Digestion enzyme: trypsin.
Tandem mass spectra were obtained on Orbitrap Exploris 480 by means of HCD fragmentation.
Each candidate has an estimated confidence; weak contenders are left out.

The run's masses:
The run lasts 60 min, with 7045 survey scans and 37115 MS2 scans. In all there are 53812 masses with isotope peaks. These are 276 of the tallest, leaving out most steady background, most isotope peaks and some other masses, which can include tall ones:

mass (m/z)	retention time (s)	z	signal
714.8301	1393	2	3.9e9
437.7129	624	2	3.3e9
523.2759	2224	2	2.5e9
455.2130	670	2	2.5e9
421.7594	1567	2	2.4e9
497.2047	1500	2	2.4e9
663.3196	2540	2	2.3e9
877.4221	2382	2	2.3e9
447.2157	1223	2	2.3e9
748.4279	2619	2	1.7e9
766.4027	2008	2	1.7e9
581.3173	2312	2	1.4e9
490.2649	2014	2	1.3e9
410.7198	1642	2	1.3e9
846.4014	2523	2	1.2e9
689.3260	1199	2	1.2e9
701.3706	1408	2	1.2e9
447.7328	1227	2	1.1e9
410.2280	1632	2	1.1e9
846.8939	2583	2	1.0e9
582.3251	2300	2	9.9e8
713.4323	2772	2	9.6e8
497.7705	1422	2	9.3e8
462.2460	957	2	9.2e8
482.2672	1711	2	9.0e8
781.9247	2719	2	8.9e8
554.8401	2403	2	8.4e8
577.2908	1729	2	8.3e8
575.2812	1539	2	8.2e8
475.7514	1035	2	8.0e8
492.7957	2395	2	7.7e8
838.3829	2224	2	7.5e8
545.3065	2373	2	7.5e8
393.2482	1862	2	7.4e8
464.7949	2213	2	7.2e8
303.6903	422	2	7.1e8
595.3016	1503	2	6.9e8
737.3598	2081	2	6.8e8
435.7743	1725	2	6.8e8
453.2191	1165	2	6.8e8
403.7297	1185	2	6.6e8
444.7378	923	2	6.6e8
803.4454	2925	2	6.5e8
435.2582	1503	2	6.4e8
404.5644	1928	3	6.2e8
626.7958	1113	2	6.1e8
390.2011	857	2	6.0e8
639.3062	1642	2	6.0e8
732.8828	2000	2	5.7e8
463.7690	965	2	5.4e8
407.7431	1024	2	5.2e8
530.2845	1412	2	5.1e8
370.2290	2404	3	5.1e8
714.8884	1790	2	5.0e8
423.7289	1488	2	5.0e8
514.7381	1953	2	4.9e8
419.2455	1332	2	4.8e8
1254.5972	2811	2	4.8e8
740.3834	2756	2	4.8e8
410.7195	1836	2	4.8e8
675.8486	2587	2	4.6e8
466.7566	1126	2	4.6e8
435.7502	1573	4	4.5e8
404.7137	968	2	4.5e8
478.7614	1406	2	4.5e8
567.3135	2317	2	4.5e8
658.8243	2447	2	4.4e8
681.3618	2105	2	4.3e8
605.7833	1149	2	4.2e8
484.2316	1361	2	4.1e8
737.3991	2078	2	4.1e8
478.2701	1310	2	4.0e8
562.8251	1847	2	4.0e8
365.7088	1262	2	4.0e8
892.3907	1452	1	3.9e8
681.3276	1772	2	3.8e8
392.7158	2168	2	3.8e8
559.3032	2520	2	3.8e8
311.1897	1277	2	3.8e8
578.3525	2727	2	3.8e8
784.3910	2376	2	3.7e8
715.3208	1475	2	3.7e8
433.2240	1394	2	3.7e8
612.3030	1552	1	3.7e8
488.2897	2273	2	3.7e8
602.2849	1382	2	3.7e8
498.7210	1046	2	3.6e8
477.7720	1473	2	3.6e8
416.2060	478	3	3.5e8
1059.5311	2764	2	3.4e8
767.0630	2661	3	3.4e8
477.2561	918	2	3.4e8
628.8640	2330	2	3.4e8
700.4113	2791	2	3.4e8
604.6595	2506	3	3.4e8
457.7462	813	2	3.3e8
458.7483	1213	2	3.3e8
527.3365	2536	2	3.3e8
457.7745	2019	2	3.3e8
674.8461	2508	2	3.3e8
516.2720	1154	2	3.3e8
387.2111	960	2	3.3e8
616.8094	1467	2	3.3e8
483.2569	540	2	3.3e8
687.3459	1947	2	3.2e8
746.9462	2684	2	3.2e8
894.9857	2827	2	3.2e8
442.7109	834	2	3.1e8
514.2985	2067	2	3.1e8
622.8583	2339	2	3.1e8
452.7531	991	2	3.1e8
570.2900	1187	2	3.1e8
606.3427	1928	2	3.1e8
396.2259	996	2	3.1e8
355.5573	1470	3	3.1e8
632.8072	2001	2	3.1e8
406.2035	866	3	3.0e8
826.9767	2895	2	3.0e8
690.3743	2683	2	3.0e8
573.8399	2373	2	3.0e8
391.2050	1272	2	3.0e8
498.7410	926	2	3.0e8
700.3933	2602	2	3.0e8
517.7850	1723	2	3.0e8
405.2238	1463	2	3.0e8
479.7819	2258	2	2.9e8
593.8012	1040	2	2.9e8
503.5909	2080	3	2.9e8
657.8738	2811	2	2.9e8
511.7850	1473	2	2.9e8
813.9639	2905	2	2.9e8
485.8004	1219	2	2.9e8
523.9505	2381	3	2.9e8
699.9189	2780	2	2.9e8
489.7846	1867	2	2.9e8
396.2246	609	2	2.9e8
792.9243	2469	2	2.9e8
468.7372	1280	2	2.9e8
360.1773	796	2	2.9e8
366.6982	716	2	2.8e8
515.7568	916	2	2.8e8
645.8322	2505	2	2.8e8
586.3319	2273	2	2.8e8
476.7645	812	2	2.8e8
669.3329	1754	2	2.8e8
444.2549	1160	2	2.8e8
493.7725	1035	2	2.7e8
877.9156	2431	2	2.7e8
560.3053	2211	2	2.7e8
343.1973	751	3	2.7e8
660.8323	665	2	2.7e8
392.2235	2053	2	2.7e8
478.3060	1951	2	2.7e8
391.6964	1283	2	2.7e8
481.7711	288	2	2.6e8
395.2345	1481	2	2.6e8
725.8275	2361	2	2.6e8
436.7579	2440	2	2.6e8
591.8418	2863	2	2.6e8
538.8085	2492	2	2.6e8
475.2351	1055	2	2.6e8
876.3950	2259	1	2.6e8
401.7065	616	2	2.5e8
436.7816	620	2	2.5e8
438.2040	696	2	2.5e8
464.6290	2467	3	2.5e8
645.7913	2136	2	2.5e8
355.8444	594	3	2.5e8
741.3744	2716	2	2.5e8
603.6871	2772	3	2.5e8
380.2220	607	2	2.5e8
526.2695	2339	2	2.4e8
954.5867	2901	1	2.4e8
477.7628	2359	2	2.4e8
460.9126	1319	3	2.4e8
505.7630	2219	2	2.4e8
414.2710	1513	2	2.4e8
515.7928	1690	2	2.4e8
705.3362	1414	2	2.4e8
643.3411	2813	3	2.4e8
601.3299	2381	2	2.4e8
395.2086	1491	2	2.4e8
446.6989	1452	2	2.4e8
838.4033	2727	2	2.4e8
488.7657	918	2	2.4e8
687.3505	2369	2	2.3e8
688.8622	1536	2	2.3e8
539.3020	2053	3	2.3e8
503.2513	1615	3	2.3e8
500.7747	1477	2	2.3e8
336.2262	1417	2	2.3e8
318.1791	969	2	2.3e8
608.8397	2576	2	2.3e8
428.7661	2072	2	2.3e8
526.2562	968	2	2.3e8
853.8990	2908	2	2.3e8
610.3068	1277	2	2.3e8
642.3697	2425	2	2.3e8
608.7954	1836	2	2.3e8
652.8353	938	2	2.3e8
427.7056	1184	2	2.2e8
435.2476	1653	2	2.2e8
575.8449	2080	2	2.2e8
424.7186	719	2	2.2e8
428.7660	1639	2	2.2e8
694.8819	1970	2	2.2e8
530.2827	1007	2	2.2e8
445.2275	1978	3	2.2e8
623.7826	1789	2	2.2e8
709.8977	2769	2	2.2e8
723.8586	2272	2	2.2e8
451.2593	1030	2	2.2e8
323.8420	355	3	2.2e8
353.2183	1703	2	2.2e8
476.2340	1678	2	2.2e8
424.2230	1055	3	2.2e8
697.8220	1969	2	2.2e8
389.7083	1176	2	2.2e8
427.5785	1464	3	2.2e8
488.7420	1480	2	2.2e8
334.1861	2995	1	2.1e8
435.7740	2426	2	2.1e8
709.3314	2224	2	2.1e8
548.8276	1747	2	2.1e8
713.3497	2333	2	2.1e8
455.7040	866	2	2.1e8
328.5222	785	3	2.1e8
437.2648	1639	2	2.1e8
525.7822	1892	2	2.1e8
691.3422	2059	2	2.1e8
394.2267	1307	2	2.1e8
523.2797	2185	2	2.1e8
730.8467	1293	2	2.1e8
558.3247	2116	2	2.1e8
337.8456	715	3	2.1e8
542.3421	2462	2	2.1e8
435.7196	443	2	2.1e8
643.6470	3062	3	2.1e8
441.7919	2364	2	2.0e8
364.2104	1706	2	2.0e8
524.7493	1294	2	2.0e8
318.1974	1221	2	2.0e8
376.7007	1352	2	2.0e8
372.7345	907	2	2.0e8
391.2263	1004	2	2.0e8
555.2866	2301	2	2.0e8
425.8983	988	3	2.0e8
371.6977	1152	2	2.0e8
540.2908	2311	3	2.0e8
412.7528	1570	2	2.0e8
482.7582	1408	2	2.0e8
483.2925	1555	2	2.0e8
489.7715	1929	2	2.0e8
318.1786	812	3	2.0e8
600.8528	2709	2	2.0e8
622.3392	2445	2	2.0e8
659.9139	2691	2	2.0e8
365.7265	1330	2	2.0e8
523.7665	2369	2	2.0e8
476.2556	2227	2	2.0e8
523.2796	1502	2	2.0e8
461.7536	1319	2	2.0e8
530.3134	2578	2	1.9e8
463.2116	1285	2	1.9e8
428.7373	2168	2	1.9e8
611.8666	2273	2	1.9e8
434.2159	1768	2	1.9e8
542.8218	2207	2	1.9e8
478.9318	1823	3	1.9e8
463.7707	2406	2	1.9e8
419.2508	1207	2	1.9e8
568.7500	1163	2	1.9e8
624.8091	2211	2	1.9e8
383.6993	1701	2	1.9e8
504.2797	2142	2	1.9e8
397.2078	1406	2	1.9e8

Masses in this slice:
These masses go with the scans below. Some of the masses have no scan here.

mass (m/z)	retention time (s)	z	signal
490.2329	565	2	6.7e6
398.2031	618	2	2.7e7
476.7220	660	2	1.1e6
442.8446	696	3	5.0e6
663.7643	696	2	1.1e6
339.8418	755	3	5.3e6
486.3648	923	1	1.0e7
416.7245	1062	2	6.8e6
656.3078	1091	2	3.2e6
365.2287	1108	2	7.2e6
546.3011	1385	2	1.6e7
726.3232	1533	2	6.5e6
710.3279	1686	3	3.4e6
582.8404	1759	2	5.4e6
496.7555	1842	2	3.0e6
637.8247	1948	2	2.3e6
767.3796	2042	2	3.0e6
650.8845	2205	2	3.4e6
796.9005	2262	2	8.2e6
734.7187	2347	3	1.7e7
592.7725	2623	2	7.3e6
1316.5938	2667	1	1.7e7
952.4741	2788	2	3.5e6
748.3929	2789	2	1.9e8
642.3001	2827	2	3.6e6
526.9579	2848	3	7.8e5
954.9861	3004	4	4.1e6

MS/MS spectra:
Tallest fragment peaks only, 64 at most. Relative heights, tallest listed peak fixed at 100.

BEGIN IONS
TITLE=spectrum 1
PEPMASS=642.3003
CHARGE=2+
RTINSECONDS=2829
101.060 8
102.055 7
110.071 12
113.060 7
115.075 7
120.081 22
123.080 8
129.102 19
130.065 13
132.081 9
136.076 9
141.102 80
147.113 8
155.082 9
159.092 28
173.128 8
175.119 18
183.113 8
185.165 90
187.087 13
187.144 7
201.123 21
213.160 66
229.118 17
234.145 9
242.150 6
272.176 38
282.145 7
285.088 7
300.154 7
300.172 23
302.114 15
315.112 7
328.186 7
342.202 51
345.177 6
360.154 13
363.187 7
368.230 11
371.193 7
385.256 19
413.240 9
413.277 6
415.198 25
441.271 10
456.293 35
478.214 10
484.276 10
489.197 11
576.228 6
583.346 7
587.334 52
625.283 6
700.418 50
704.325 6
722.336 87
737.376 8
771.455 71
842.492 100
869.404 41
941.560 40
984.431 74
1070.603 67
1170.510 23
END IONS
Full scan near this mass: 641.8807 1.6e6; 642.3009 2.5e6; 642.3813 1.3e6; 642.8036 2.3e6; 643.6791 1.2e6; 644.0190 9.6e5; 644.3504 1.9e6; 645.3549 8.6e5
Sequence: IWDFPFDESK 0.99
Peak assignments: [(147.113, "y1"), (234.145, "y2"), (363.187, "y3"), (478.214, "y4"), (625.283, "y5"), (722.336, "y6"), (869.404, "y7"), (984.431, "y8"), (1170.510, "y9"), (300.172, "b2"), (415.198, "b3"), (129.102, "y1-H2O"), (345.177, "y3-H2O"), (704.325, "y6-H2O"), (272.176, "a2"), (360.154, "internal-DFP"), (489.197, "internal-PFDE"), (576.228, "internal-PFDES"), (102.055, "imm(E)"), (120.081, "imm(F)"), (159.092, "imm(W)")]

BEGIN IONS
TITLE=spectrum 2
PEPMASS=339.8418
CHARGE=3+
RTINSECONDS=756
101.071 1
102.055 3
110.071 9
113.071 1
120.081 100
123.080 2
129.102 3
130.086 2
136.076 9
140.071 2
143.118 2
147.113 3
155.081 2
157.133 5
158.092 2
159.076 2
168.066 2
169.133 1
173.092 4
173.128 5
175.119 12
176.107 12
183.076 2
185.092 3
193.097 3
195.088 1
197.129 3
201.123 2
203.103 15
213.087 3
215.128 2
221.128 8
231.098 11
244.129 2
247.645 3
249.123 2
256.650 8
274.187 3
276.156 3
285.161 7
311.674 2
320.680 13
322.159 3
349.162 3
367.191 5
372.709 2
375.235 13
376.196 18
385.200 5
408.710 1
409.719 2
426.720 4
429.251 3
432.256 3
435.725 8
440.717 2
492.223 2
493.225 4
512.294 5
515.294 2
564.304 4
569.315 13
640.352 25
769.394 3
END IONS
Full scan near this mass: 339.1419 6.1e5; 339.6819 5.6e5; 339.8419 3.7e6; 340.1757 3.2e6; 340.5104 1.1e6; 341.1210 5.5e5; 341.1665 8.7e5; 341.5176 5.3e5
Sequence: FTEAGHTVR 0.99
Peak assignments: [(175.119, "y1"), (274.187, "y2"), (375.235, "y3"), (512.294, "y4"), (256.650, "y4^2"), (569.315, "y5"), (285.161, "y5^2"), (640.352, "y6"), (320.680, "y6^2"), (769.394, "y7"), (385.200, "y7^2"), (435.725, "y8^2"), (249.123, "b2"), (158.092, "y1-NH3"), (247.645, "y4-H2O^2"), (276.156, "y5-H2O^2"), (311.674, "y6-H2O^2"), (376.196, "y7-H2O^2"), (426.720, "y8-H2O^2"), (221.128, "a2"), (173.128, "internal-TV-CO"), (195.088, "internal-GH"), (201.123, "internal-TV"), (203.103, "internal-TE-CO"), (213.087, "internal-TE-H2O"), (231.098, "internal-TE"), (102.055, "imm(E)"), (110.071, "imm(H)"), (120.081, "imm(F)")]

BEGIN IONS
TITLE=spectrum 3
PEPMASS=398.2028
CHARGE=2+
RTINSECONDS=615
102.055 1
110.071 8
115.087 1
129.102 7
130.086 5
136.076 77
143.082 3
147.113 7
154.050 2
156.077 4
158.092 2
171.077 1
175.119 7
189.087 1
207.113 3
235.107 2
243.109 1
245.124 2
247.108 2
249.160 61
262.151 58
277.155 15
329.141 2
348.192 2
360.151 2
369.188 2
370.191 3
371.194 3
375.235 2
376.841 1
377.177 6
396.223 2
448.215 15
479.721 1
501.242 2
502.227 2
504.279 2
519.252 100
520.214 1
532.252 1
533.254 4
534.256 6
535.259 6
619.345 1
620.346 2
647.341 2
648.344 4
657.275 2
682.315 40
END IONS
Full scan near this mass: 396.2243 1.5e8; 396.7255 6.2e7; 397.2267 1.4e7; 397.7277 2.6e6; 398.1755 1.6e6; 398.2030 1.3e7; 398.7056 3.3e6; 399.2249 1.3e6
Sequence: LYAADSR 0.99
Peak assignments: [(175.119, "y1"), (262.151, "y2"), (377.177, "y3"), (448.215, "y4"), (519.252, "y5"), (682.315, "y6"), (277.155, "b2"), (348.192, "b3"), (534.256, "b5"), (158.092, "y1-NH3"), (245.124, "y2-NH3"), (360.151, "y3-NH3"), (501.242, "y5-H2O"), (502.227, "y5-NH3"), (249.160, "a2"), (115.087, "internal-AA-CO"), (143.082, "internal-AA"), (207.113, "internal-YA-CO"), (235.107, "internal-YA"), (136.076, "imm(Y)")]

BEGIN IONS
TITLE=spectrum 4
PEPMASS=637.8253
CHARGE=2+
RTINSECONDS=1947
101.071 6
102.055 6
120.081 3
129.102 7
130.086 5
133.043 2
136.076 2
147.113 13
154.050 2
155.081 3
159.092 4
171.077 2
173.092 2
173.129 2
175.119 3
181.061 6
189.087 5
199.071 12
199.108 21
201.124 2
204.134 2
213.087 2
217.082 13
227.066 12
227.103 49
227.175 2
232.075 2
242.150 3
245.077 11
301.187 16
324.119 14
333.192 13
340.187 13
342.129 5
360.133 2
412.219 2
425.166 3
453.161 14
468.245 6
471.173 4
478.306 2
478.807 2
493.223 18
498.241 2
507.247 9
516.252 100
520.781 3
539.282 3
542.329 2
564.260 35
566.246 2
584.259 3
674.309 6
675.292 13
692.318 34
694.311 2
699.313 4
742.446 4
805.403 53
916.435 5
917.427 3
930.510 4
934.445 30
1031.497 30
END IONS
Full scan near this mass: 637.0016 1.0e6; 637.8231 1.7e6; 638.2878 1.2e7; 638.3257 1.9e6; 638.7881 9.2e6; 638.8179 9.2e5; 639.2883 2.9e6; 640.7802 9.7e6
Sequence: SEQGMSLLQPGK 0.90
Peak assignments: [(147.113, "y1"), (204.134, "y2"), (301.187, "y3"), (542.329, "y5"), (742.446, "y7"), (930.510, "y9"), (217.082, "b2"), (129.102, "y1-H2O"), (130.086, "y1-NH3"), (412.219, "y4-NH3"), (520.781, "y10-H2O^2"), (199.071, "b2-H2O"), (189.087, "a2"), (101.071, "imm(Q)"), (102.055, "imm(E)")]

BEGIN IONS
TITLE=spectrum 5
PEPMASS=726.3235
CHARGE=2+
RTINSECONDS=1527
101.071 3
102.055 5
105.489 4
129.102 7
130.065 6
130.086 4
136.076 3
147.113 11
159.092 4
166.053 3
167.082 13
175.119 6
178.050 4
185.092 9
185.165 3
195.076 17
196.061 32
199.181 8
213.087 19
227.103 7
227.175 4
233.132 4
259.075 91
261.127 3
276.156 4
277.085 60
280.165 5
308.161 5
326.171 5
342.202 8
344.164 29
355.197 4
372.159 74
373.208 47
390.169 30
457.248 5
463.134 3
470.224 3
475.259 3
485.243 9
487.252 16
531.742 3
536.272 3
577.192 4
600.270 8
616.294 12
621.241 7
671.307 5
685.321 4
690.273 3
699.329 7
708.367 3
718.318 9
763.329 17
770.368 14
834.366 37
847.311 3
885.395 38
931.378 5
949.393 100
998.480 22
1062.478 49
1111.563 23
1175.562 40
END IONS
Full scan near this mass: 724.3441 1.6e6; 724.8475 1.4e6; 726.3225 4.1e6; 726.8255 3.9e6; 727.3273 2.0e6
Sequence: EM(ox)LLDAM(ox)ENPEK 0.99
Peak assignments: [(147.113, "y1"), (276.156, "y2"), (373.208, "y3"), (487.252, "y4"), (616.294, "y5"), (763.329, "y6"), (834.366, "y7"), (949.393, "y8"), (1062.478, "y9"), (531.742, "y9^2"), (1175.562, "y10"), (277.085, "b2"), (390.169, "b3"), (129.102, "y1-H2O"), (130.086, "y1-NH3"), (355.197, "y3-H2O"), (470.224, "y4-NH3"), (699.329, "y6-CH4SO"), (770.368, "y7-CH4SO"), (885.395, "y8-CH4SO"), (931.378, "y8-H2O"), (998.480, "y9-CH4SO"), (1111.563, "y10-CH4SO"), (213.087, "b2-CH4SO"), (259.075, "b2-H2O"), (326.171, "b3-CH4SO"), (372.159, "b3-H2O"), (485.243, "b4-H2O"), (600.270, "b5-H2O"), (671.307, "b6-H2O"), (102.055, "a1"), (199.181, "internal-LL-CO"), (227.103, "internal-PE"), (227.175, "internal-LL"), (233.132, "internal-M(ox)L-CO"), (261.127, "internal-M(ox)L"), (342.202, "internal-LLD")]

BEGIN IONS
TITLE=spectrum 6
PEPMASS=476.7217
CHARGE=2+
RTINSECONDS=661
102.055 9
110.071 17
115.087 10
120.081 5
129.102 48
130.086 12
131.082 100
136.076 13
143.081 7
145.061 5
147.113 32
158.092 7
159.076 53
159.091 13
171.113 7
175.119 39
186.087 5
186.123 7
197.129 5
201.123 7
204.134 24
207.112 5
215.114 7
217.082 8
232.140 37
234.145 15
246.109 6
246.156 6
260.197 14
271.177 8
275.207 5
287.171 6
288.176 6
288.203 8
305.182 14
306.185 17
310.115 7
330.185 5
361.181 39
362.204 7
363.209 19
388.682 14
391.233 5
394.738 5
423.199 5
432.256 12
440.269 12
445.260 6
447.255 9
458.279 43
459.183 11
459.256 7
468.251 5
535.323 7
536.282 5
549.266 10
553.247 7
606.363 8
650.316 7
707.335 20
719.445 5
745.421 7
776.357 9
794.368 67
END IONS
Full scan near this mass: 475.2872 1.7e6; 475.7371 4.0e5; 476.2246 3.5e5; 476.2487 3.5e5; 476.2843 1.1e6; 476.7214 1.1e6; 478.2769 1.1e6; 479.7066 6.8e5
Sequence: SASGTWESK 0.99
Peak assignments: [(147.113, "y1"), (234.145, "y2"), (549.266, "y4"), (650.316, "y5"), (707.335, "y6"), (794.368, "y7"), (159.076, "b2"), (246.109, "b3"), (129.102, "y1-H2O"), (130.086, "y1-NH3"), (776.357, "y7-H2O"), (388.682, "y7-H2O^2"), (131.082, "a2"), (102.055, "imm(E)"), (159.091, "imm(W)")]

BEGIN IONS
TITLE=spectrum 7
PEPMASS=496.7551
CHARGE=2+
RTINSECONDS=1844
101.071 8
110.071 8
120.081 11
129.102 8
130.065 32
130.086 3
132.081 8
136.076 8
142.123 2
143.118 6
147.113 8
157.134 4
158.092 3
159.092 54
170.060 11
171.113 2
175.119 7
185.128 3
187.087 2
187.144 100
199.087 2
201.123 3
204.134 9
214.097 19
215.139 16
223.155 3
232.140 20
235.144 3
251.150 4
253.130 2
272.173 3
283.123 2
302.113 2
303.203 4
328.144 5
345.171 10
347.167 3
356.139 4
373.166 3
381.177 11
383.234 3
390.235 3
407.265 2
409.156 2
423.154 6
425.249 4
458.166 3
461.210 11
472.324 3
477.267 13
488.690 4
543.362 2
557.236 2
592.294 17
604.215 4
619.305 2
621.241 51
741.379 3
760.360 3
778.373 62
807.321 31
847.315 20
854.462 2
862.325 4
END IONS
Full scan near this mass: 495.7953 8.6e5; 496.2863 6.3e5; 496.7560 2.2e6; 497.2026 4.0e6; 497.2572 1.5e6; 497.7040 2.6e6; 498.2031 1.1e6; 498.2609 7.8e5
Sequence: TLWDSSVGK 0.99
Peak assignments: [(147.113, "y1"), (204.134, "y2"), (303.203, "y3"), (390.235, "y4"), (477.267, "y5"), (592.294, "y6"), (778.373, "y7"), (215.139, "b2"), (129.102, "y1-H2O"), (130.086, "y1-NH3"), (760.360, "y7-H2O"), (381.177, "y7-NH3^2"), (187.144, "a2"), (302.113, "internal-WD"), (159.092, "imm(W)")]
Further peaks fit a co-eluting peptide: WWC(cam)NDGR [z=2] - y1 175.119, y2 232.140, y3 347.167, b2 373.166, y4 461.210, y5 621.241, y6 807.321

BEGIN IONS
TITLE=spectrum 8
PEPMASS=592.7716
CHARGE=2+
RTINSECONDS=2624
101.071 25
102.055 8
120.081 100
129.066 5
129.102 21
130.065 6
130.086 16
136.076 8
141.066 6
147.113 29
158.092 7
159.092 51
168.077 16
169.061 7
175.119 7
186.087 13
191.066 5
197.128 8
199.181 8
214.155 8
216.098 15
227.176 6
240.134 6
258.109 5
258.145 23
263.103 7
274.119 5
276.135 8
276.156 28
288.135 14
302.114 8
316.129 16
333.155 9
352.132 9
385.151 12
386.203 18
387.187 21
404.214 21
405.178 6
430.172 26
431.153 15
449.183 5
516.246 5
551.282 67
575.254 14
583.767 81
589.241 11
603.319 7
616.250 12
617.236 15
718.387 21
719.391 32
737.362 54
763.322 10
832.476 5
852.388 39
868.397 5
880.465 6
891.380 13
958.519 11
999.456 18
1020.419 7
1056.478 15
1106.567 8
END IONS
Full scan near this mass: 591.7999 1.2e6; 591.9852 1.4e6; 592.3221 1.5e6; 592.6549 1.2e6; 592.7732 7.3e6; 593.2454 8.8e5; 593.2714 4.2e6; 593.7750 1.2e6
Sequence: QGFDWFQEK 0.99
Peak assignments: [(147.113, "y1"), (276.156, "y2"), (404.214, "y3"), (551.282, "y4"), (737.362, "y5"), (852.388, "y6"), (999.456, "y7"), (1056.478, "y8"), (186.087, "b2"), (333.155, "b3"), (129.102, "y1-H2O"), (130.086, "y1-NH3"), (258.145, "y2-H2O"), (386.203, "y3-H2O"), (387.187, "y3-NH3"), (168.077, "b2-H2O"), (169.061, "b2-NH3"), (316.129, "b3-NH3"), (430.172, "b4-H2O"), (431.153, "b4-NH3"), (616.250, "b5-H2O"), (617.236, "b5-NH3"), (763.322, "b6-H2O"), (891.380, "b7-H2O"), (1020.419, "b8-H2O"), (101.071, "a1"), (158.092, "a2"), (583.767, "p-H2O^2"), (258.109, "internal-QE"), (263.103, "internal-FD"), (274.119, "internal-DW-CO"), (276.135, "internal-FQ"), (302.114, "internal-DW"), (405.178, "internal-FQE"), (449.183, "internal-FDW"), (102.055, "imm(E)"), (120.081, "imm(F)"), (159.092, "imm(W)")]

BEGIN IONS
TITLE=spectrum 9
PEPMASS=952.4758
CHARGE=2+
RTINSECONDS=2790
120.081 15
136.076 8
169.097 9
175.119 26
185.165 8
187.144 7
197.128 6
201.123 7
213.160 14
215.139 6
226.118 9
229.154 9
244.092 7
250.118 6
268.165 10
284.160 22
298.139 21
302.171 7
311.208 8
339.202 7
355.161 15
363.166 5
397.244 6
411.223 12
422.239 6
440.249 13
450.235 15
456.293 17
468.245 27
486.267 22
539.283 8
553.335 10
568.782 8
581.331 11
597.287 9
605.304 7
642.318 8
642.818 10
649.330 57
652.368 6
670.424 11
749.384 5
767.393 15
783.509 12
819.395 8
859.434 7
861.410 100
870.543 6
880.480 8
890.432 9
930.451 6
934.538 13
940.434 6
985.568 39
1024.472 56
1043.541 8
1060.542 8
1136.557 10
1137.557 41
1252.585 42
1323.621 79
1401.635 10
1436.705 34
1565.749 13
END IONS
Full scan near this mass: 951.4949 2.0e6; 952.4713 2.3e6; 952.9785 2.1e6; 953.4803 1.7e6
Sequence: LGPAEIADLYPDYPVDR 0.99
Peak assignments: [(175.119, "y1"), (486.267, "y4"), (649.330, "y5"), (861.410, "y7"), (1024.472, "y8"), (1137.557, "y9"), (1252.585, "y10"), (1323.621, "y11"), (1436.705, "y12"), (1565.749, "y13"), (268.165, "b3"), (339.202, "b4"), (468.245, "b5"), (581.331, "b6"), (652.368, "b7"), (767.393, "b8"), (880.480, "b9"), (1043.541, "b10"), (450.235, "b5-H2O"), (749.384, "b8-H2O"), (311.208, "a4"), (440.249, "a5"), (553.335, "a6"), (169.097, "internal-PA"), (197.128, "internal-PV"), (226.118, "internal-GPA"), (298.139, "internal-PAE"), (355.161, "internal-GPAE"), (411.223, "internal-PAEI"), (597.287, "internal-PAEIAD"), (136.076, "imm(Y)")]

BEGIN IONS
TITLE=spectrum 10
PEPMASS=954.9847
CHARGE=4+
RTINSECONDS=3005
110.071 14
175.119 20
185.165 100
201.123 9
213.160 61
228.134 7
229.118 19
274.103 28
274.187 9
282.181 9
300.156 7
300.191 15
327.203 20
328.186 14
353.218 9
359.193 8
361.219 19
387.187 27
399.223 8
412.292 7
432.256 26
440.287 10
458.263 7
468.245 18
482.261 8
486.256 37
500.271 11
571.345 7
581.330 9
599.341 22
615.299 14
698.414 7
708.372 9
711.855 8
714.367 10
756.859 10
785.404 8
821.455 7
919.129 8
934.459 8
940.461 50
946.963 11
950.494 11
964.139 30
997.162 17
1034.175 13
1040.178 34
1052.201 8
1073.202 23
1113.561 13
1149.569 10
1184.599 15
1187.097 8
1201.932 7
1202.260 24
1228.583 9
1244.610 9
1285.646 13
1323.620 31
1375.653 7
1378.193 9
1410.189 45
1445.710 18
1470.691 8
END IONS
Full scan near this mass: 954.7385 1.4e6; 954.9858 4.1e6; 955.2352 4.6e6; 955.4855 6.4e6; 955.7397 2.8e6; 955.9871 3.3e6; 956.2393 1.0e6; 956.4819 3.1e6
Sequence: LVSADLVEVAPAYDHAEITAVAASHTAYELTTIM(ox)AR selected as M+1 0.99
Peak assignments: [(175.119, "y1"), (708.372, "y6"), (821.455, "y7"), (950.494, "y8"), (1113.561, "y9"), (1184.599, "y10"), (1285.646, "y11"), (711.855, "y12^2"), (1187.097, "y22^2"), (1244.610, "y23^2"), (1410.189, "y26^2"), (940.461, "y26^3"), (1445.710, "y27^2"), (964.139, "y27^3"), (997.162, "y28^3"), (1040.178, "y29^3"), (1073.202, "y30^3"), (1201.932, "y34^3"), (213.160, "b2"), (300.191, "b3"), (486.256, "b5"), (599.341, "b6"), (698.414, "b7"), (1378.193, "y26-CH4SO^2"), (282.181, "b3-H2O"), (353.218, "b4-H2O"), (468.245, "b5-H2O"), (581.330, "b6-H2O"), (185.165, "a2"), (458.263, "a5"), (571.345, "a6"), (201.123, "internal-DL-CO"), (229.118, "internal-DL"), (274.103, "internal-SAD"), (300.156, "internal-ADL"), (328.186, "internal-DLV"), (387.187, "internal-SADL"), (399.223, "internal-ADLV"), (110.071, "imm(H)"), (1202.260, "y34^3+i")]

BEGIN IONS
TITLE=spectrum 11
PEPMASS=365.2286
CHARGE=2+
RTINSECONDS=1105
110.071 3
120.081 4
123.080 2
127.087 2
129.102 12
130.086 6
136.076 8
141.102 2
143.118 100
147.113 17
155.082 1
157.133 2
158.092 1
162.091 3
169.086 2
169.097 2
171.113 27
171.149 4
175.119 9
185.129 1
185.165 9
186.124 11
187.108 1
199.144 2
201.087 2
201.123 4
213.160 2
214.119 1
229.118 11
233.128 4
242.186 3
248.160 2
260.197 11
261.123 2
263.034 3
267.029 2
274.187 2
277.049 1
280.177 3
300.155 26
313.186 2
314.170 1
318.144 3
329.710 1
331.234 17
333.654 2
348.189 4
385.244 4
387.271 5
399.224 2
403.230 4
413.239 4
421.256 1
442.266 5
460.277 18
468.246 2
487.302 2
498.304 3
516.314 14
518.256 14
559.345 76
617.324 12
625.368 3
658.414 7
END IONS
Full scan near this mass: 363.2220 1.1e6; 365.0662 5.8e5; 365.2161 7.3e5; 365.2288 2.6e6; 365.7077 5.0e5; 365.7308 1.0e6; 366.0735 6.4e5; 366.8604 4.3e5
Sequence: AVVEALK 0.99
Peak assignments: [(147.113, "y1"), (260.197, "y2"), (331.234, "y3"), (460.277, "y4"), (559.345, "y5"), (280.177, "y5^2"), (658.414, "y6"), (329.710, "y6^2"), (171.113, "b2"), (399.224, "b4"), (129.102, "y1-H2O"), (130.086, "y1-NH3"), (442.266, "y4-H2O"), (143.118, "a2"), (242.186, "a3"), (157.133, "internal-AL-CO"), (171.149, "internal-VV-CO"), (185.129, "internal-AL"), (199.144, "internal-VV"), (201.087, "internal-EA"), (201.123, "internal-VE-CO"), (229.118, "internal-VE"), (300.155, "internal-VEA"), (314.170, "internal-EAL"), (413.239, "internal-VEAL")]

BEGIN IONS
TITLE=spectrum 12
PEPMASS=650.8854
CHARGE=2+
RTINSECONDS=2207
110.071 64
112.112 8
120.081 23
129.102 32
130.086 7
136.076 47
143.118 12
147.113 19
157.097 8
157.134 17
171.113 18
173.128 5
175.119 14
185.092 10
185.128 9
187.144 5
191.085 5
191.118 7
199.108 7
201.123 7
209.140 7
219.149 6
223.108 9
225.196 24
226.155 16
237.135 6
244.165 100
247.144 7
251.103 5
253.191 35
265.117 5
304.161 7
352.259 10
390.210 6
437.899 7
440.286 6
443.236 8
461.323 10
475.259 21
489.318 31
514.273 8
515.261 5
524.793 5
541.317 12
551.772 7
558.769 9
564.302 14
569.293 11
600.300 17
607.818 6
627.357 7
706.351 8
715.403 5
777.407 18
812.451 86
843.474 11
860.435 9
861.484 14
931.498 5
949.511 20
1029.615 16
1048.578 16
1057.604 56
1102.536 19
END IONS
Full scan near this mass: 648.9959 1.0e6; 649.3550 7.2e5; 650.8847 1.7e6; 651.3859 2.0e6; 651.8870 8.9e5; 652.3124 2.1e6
Sequence: (+26)-LLVHPSTSPVPK 0.80
Peak assignments: [(147.113, "y1"), (244.165, "y2"), (440.286, "y4"), (715.403, "y7"), (812.451, "y8"), (949.511, "y9"), (475.259, "y9^2"), (1048.578, "y10"), (524.793, "y10^2"), (253.191, "b2"), (352.259, "b3"), (489.318, "b4"), (861.484, "b8"), (1057.604, "b10"), (129.102, "y1-H2O"), (130.086, "y1-NH3"), (226.155, "y2-H2O"), (931.498, "y9-H2O"), (843.474, "b8-H2O"), (112.112, "a1"), (225.196, "a2"), (461.323, "a4"), (1029.615, "a10"), (157.097, "internal-PS-CO"), (185.092, "internal-PS"), (209.140, "internal-VH-CO"), (237.135, "internal-VH"), (569.293, "internal-PSTSPV"), (110.071, "imm(H)")]

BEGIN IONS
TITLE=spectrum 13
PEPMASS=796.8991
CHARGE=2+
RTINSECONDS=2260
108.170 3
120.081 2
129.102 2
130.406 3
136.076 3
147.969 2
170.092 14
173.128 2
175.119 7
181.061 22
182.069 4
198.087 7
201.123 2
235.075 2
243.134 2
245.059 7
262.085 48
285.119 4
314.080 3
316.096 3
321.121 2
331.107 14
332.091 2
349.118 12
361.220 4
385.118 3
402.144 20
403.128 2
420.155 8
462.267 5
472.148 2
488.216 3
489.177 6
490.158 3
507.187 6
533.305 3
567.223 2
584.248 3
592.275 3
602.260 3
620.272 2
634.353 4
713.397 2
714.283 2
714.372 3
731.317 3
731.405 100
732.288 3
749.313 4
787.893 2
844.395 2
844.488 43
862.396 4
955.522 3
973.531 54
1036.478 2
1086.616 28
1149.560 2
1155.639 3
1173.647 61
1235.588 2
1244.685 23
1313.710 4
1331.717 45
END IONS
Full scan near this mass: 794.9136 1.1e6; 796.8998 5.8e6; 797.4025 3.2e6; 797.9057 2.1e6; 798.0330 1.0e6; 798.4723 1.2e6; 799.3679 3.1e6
Sequence: NM(ox)SASLELPTATSVR 0.99
Peak assignments: [(175.119, "y1"), (361.220, "y3"), (462.267, "y4"), (533.305, "y5"), (634.353, "y6"), (731.405, "y7"), (844.488, "y8"), (973.531, "y9"), (1086.616, "y10"), (1173.647, "y11"), (1244.685, "y12"), (1331.717, "y13"), (262.085, "b2"), (349.118, "b3"), (420.155, "b4"), (507.187, "b5"), (620.272, "b6"), (749.313, "b7"), (862.396, "b8"), (713.397, "y7-H2O"), (714.372, "y7-NH3"), (955.522, "y9-H2O"), (1155.639, "y11-H2O"), (1313.710, "y13-H2O"), (198.087, "b2-CH4SO"), (245.059, "b2-NH3"), (285.119, "b3-CH4SO"), (331.107, "b3-H2O"), (332.091, "b3-NH3"), (402.144, "b4-H2O"), (403.128, "b4-NH3"), (489.177, "b5-H2O"), (490.158, "b5-NH3"), (602.260, "b6-H2O"), (732.288, "b7-NH3"), (844.395, "b8-H2O"), (321.121, "a3"), (592.275, "a6"), (787.893, "p-H2O^2"), (173.128, "internal-SL-CO"), (201.123, "internal-SL"), (235.075, "internal-M(ox)S"), (243.134, "internal-LE")]

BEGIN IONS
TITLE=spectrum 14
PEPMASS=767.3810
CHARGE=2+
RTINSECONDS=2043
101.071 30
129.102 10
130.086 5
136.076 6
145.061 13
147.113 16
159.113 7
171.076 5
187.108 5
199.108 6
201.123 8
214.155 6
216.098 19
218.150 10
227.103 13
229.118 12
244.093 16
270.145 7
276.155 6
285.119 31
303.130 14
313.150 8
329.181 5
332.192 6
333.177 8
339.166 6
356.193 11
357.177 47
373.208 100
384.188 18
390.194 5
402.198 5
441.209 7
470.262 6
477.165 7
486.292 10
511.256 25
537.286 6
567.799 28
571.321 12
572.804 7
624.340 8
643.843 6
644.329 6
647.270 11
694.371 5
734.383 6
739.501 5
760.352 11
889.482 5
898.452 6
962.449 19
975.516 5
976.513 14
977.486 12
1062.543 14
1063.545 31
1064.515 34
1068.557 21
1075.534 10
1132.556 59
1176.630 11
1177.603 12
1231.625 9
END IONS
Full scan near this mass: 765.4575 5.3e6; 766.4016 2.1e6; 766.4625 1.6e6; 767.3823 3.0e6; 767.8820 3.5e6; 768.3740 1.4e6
Sequence: SGASVGIDDM(ox)VIPEK 0.90
Peak assignments: [(147.113, "y1"), (276.155, "y2"), (373.208, "y3"), (486.292, "y4"), (962.449, "y8"), (1075.534, "y9"), (1132.556, "y10"), (1231.625, "y11"), (145.061, "b2"), (216.098, "b3"), (303.130, "b4"), (402.198, "b5"), (129.102, "y1-H2O"), (130.086, "y1-NH3"), (898.452, "y8-CH4SO"), (1068.557, "y10-CH4SO"), (285.119, "b4-H2O"), (384.188, "b5-H2O"), (441.209, "b6-H2O"), (477.165, "internal-DDM(ox)V")]
Further peaks fit a co-eluting peptide: IDQLSSDVQTLNAK [z=2] - y2 218.150, b2 229.118, y3 332.192, b3 357.177, b4 470.262, b6 644.329, y9 975.516, y10 1062.543

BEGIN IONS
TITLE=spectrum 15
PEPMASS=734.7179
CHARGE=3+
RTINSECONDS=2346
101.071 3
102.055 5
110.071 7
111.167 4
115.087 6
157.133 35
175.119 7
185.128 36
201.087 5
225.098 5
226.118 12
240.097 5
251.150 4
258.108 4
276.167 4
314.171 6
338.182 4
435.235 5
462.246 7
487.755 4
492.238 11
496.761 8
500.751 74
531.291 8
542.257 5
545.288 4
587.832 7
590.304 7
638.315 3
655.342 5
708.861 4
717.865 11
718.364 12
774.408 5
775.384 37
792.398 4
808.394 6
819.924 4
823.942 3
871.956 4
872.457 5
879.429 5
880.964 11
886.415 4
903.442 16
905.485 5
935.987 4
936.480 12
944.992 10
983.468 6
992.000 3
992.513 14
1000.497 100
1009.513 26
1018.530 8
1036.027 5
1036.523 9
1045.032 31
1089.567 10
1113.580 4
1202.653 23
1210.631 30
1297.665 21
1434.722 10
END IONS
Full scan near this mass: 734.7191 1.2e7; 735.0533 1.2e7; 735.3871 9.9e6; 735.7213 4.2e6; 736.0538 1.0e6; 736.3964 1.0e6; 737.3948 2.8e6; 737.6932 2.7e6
Sequence: IAEQNVIHSPLPQGQQWTR 0.99
Peak assignments: [(175.119, "y1"), (276.167, "y2"), (462.246, "y3"), (590.304, "y4"), (718.364, "y5"), (775.384, "y6"), (903.442, "y7"), (1000.497, "y8"), (500.751, "y8^2"), (1113.580, "y9"), (1210.631, "y10"), (1297.665, "y11"), (1434.722, "y12"), (717.865, "y12^2"), (774.408, "y13^2"), (823.942, "y14^2"), (880.964, "y15^2"), (944.992, "y16^2"), (1009.513, "y17^2"), (1045.032, "y18^2"), (185.128, "b2"), (314.171, "b3"), (655.342, "b6"), (905.485, "b8"), (992.513, "b9"), (496.761, "b9^2"), (1089.567, "b10"), (545.288, "b10^2"), (1202.653, "b11"), (886.415, "y7-NH3"), (983.468, "y8-NH3"), (492.238, "y8-NH3^2"), (708.861, "y12-H2O^2"), (871.956, "y15-H2O^2"), (872.457, "y15-NH3^2"), (935.987, "y16-H2O^2"), (936.480, "y16-NH3^2"), (1036.027, "y18-H2O^2"), (1036.523, "y18-NH3^2"), (638.315, "b6-NH3"), (487.755, "b9-H2O^2"), (157.133, "a2"), (201.087, "internal-AE"), (225.098, "internal-HS"), (226.118, "internal-PQ"), (240.097, "internal-EQ-H2O"), (251.150, "internal-IH"), (258.108, "internal-EQ"), (338.182, "internal-IHS"), (435.235, "internal-IHSP"), (101.071, "imm(Q)"), (102.055, "imm(E)"), (110.071, "imm(H)")]

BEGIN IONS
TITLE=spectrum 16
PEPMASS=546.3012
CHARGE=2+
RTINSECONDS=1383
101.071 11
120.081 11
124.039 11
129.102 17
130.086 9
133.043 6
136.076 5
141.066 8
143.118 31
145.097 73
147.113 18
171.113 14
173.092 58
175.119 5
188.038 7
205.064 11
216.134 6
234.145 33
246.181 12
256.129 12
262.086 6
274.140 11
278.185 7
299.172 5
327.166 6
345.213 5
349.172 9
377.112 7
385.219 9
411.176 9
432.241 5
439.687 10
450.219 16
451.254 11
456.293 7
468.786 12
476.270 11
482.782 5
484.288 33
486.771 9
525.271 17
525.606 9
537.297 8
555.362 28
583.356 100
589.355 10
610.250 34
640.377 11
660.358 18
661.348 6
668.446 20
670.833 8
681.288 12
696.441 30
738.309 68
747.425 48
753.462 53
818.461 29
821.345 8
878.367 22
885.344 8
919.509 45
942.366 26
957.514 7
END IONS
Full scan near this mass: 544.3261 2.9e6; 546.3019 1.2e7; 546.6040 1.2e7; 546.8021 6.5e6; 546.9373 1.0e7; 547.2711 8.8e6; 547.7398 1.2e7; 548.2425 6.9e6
Sequence: TATASALTEVK 0.99
Peak assignments: [(147.113, "y1"), (246.181, "y2"), (476.270, "y4"), (589.355, "y5"), (747.425, "y7"), (818.461, "y8"), (919.509, "y9"), (173.092, "b2"), (274.140, "b3"), (129.102, "y1-H2O"), (130.086, "y1-NH3"), (451.254, "y9-H2O^2"), (486.771, "y10-H2O^2"), (256.129, "b3-H2O"), (327.166, "b4-H2O"), (145.097, "a2"), (537.297, "p-H2O^2")]

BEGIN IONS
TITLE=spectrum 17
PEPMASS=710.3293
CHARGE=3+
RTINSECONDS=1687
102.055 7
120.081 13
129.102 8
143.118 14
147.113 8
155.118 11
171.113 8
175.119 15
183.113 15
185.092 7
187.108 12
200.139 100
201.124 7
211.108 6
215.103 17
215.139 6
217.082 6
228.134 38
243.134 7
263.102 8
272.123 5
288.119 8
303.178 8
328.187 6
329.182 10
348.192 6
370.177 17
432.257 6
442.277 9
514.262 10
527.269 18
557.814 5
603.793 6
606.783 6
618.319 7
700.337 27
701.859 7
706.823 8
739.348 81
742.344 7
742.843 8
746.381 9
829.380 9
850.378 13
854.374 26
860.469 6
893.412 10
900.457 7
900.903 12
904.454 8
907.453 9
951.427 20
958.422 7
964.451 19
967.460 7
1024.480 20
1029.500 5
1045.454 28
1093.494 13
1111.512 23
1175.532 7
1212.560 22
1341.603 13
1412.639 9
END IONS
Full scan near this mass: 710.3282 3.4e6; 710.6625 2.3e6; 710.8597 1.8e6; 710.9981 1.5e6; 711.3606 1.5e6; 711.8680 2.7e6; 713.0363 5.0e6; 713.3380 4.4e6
Sequence: NLTTSEAAETSGLDPDSHQR 0.99
Peak assignments: [(175.119, "y1"), (303.178, "y2"), (527.269, "y4"), (739.348, "y6"), (370.177, "y6^2"), (854.374, "y7"), (967.460, "y8"), (1024.480, "y9"), (1111.512, "y10"), (1212.560, "y11"), (606.783, "y11^2"), (1341.603, "y12"), (1412.639, "y13"), (706.823, "y13^2"), (742.344, "y14^2"), (850.378, "y16^2"), (900.903, "y17^2"), (951.427, "y18^2"), (228.134, "b2"), (329.182, "b3"), (1093.494, "y10-H2O"), (211.108, "b2-NH3"), (200.139, "a2"), (143.118, "internal-GL-CO"), (171.113, "internal-GL"), (215.139, "internal-LT"), (217.082, "internal-SE"), (272.123, "internal-EAA"), (288.119, "internal-SEA"), (102.055, "imm(E)"), (742.843, "y14^2+i")]
Further peaks fit a co-eluting peptide: DVLEAM(ox)QADSGIR [z=2] - b2 215.103, b3 328.187, y4 432.257, y6 618.319, y7 746.381, y8 893.412, y9 964.451

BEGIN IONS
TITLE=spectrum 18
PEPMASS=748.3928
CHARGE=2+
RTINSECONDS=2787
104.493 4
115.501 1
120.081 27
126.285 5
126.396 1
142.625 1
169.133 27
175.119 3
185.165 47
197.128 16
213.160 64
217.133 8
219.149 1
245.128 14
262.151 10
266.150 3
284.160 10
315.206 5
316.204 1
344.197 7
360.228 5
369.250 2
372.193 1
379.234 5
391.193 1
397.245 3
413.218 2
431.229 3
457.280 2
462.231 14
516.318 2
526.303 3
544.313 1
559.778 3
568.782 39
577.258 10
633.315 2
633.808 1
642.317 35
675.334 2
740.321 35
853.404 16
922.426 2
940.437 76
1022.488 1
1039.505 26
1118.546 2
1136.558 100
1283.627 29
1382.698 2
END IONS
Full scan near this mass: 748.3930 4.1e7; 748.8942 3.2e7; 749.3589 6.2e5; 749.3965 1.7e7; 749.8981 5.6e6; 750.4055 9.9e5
Sequence: IVFPVSIYDAESR 0.99
Peak assignments: [(175.119, "y1"), (262.151, "y2"), (391.193, "y3"), (462.231, "y4"), (577.258, "y5"), (740.321, "y6"), (853.404, "y7"), (940.437, "y8"), (1039.505, "y9"), (1136.558, "y10"), (568.782, "y10^2"), (1283.627, "y11"), (642.317, "y11^2"), (1382.698, "y12"), (213.160, "b2"), (360.228, "b3"), (457.280, "b4"), (922.426, "y8-H2O"), (1022.488, "y9-NH3"), (1118.546, "y10-H2O"), (559.778, "y10-H2O^2"), (633.315, "y11-H2O^2"), (633.808, "y11-NH3^2"), (185.165, "a2"), (169.133, "internal-PV-CO"), (197.128, "internal-PV"), (217.133, "internal-FP-CO"), (245.128, "internal-FP"), (266.150, "internal-PVS-H2O"), (284.160, "internal-PVS"), (344.197, "internal-VFP"), (397.245, "internal-PVSI"), (431.229, "internal-FPVS"), (675.334, "internal-PVSIYD"), (120.081, "imm(F)")]

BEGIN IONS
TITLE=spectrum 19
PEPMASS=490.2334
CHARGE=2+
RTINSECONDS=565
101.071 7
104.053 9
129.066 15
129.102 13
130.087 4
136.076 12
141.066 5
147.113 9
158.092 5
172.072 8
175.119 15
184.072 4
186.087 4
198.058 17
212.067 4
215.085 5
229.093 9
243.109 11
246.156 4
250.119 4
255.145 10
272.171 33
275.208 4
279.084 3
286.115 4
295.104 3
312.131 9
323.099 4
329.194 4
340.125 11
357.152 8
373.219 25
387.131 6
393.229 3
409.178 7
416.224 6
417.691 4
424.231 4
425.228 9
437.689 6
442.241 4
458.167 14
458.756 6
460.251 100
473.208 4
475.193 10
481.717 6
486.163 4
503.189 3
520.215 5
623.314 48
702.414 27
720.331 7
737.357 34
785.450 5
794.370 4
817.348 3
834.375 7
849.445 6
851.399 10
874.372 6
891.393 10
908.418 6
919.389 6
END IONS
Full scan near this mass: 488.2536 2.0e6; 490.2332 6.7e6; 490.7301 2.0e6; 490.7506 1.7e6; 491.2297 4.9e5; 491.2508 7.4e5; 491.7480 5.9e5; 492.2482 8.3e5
Sequence: AGNNYSTPR 0.99
Peak assignments: [(175.119, "y1"), (272.171, "y2"), (373.219, "y3"), (460.251, "y4"), (623.314, "y5"), (737.357, "y6"), (851.399, "y7"), (908.418, "y8"), (129.066, "b2"), (243.109, "b3"), (357.152, "b4"), (520.215, "b5"), (158.092, "y1-NH3"), (255.145, "y2-NH3"), (442.241, "y4-H2O"), (720.331, "y6-NH3"), (834.375, "y7-NH3"), (417.691, "y7-NH3^2"), (891.393, "y8-NH3"), (340.125, "b4-NH3"), (503.189, "b5-NH3"), (101.071, "a2"), (481.717, "p-NH3^2"), (172.072, "internal-GN"), (229.093, "internal-NN"), (286.115, "internal-GNN"), (136.076, "imm(Y)")]

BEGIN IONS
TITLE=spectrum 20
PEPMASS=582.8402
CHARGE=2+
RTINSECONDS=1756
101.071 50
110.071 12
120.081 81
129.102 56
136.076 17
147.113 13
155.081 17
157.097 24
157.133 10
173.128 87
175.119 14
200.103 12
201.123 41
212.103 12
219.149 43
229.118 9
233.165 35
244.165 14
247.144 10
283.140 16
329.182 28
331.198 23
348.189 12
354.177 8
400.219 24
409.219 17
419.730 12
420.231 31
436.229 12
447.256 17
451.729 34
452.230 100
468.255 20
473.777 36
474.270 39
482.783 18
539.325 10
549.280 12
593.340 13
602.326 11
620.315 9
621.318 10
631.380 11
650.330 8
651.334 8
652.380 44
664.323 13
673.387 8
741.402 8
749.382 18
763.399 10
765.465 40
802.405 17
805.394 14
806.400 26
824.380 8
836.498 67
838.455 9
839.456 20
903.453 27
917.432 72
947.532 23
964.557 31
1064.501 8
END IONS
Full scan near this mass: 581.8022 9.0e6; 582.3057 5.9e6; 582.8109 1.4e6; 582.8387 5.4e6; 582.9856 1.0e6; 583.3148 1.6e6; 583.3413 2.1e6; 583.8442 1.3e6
Sequence: SLQALAIHSPK 0.99
Peak assignments: [(147.113, "y1"), (244.165, "y2"), (331.198, "y3"), (468.255, "y4"), (652.380, "y6"), (765.465, "y7"), (836.498, "y8"), (964.557, "y9"), (482.783, "y9^2"), (539.325, "y10^2"), (201.123, "b2"), (329.182, "b3"), (400.219, "b4"), (129.102, "y1-H2O"), (947.532, "y9-NH3"), (473.777, "y9-H2O^2"), (474.270, "y9-NH3^2"), (173.128, "a2"), (409.219, "internal-AIHS"), (101.071, "imm(Q)"), (110.071, "imm(H)")]

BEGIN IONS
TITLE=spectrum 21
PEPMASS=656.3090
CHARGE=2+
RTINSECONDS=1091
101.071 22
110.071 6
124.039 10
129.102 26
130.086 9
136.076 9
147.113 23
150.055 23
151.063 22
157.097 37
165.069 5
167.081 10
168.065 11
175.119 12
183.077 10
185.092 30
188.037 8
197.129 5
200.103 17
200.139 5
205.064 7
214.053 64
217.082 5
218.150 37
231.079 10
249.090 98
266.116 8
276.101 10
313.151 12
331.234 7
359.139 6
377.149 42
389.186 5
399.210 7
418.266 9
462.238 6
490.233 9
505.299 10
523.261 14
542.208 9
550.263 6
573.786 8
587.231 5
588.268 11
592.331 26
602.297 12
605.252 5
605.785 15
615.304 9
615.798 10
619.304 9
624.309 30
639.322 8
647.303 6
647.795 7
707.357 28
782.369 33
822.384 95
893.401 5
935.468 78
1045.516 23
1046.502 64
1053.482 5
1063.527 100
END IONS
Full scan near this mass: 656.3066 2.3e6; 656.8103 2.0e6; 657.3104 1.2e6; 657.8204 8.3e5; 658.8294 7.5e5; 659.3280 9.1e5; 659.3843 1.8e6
Sequence: TM(ox)QLDDSSSIAK 0.99
Peak assignments: [(147.113, "y1"), (218.150, "y2"), (331.234, "y3"), (418.266, "y4"), (505.299, "y5"), (592.331, "y6"), (707.357, "y7"), (822.384, "y8"), (935.468, "y9"), (1063.527, "y10"), (605.785, "y11^2"), (249.090, "b2"), (377.149, "b3"), (490.233, "b4"), (129.102, "y1-H2O"), (130.086, "y1-NH3"), (200.139, "y2-H2O"), (1045.516, "y10-H2O"), (1046.502, "y10-NH3"), (523.261, "y10-H2O^2"), (573.786, "y11-CH4SO^2"), (185.092, "b2-CH4SO"), (231.079, "b2-H2O"), (313.151, "b3-CH4SO"), (359.139, "b3-H2O"), (462.238, "a4"), (624.309, "p-CH4SO^2"), (647.303, "p-H2O^2"), (647.795, "p-NH3^2"), (276.101, "internal-M(ox)Q"), (389.186, "internal-M(ox)QL"), (101.071, "imm(Q)")]

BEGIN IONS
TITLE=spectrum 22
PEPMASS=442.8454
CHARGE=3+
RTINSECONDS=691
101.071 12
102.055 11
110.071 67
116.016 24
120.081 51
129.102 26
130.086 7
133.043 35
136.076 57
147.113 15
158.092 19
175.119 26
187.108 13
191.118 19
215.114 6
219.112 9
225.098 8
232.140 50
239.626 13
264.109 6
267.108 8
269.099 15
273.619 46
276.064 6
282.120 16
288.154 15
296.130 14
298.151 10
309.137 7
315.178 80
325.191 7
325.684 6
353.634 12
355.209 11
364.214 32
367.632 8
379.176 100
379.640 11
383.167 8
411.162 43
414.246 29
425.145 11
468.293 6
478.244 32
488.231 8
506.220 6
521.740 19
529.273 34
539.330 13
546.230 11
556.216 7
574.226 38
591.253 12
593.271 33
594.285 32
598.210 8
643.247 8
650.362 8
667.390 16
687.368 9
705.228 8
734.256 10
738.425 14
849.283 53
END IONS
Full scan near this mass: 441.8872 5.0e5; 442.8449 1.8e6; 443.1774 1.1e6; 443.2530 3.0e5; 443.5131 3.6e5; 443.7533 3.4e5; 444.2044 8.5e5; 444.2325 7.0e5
Sequence: GSHEYC(cam)DVM(ox)GR 0.99
Peak assignments: [(175.119, "y1"), (232.140, "y2"), (379.176, "y3"), (478.244, "y4"), (239.626, "y4^2"), (593.271, "y5"), (282.120, "b3"), (411.162, "b4"), (574.226, "b5"), (734.256, "b6"), (367.632, "b6^2"), (849.283, "b7"), (425.145, "b7^2"), (158.092, "y1-NH3"), (215.114, "y2-NH3"), (315.178, "y3-CH4SO"), (414.246, "y4-CH4SO"), (529.273, "y5-CH4SO"), (264.109, "b3-H2O"), (556.216, "b5-H2O"), (383.167, "a4"), (546.230, "a5"), (225.098, "internal-SH"), (267.108, "internal-HE"), (276.064, "internal-C(cam)D"), (102.055, "imm(E)"), (110.071, "imm(H)"), (133.043, "imm(C(cam))"), (136.076, "imm(Y)")]

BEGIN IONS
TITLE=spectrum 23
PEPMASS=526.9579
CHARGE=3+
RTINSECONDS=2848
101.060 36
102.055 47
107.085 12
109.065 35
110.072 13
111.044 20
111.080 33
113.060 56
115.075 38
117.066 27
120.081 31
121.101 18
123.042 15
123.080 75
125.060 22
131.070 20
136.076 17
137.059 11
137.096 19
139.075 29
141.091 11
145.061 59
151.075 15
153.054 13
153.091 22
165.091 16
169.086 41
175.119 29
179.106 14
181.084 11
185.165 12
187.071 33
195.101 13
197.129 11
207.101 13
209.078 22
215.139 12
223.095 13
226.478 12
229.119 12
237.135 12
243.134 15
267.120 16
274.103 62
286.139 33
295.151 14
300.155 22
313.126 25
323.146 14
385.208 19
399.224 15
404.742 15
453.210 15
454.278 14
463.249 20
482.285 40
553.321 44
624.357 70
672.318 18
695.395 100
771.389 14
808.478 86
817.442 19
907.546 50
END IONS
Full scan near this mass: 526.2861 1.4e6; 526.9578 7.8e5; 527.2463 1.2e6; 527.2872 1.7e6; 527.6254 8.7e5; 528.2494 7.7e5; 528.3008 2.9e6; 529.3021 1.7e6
Sequence: SGELDAVVLAAAGLHR 0.99
Peak assignments: [(175.119, "y1"), (482.285, "y4"), (553.321, "y5"), (624.357, "y6"), (695.395, "y7"), (808.478, "y8"), (404.742, "y8^2"), (907.546, "y9"), (454.278, "y9^2"), (145.061, "b2"), (274.103, "b3"), (672.318, "b7"), (771.389, "b8"), (295.151, "y2-NH3"), (117.066, "a2"), (286.139, "internal-DAV"), (300.155, "internal-GEL"), (385.208, "internal-DAVV"), (399.224, "internal-LDAV"), (102.055, "imm(E)"), (110.072, "imm(H)")]

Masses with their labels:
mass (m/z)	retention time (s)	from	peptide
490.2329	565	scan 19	AGNNYSTPR
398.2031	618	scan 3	LYAADSR
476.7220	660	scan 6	SASGTWESK
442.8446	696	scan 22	GSHEYC(cam)DVM(ox)GR
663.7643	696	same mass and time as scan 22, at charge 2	GSHEYC(cam)DVM(ox)GR
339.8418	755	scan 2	FTEAGHTVR
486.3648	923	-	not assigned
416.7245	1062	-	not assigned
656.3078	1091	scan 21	TM(ox)QLDDSSSIAK
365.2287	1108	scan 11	AVVEALK
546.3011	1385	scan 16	TATASALTEVK
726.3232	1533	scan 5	EM(ox)LLDAM(ox)ENPEK
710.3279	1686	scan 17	NLTTSEAAETSGLDPDSHQR
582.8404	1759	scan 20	SLQALAIHSPK
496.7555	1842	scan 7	TLWDSSVGK
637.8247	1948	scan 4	SEQGMSLLQPGK
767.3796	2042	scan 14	SGASVGIDDM(ox)VIPEK
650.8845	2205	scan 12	(+26)-LLVHPSTSPVPK (uncertain)
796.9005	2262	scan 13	NM(ox)SASLELPTATSVR
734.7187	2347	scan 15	IAEQNVIHSPLPQGQQWTR
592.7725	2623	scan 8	QGFDWFQEK
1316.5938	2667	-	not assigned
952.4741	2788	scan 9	LGPAEIADLYPDYPVDR
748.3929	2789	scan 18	IVFPVSIYDAESR
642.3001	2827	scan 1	IWDFPFDESK
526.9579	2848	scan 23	SGELDAVVLAAAGLHR
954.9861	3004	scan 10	LVSADLVEVAPAYDHAEITAVAASHTAYELTTIM(ox)AR selected as M+1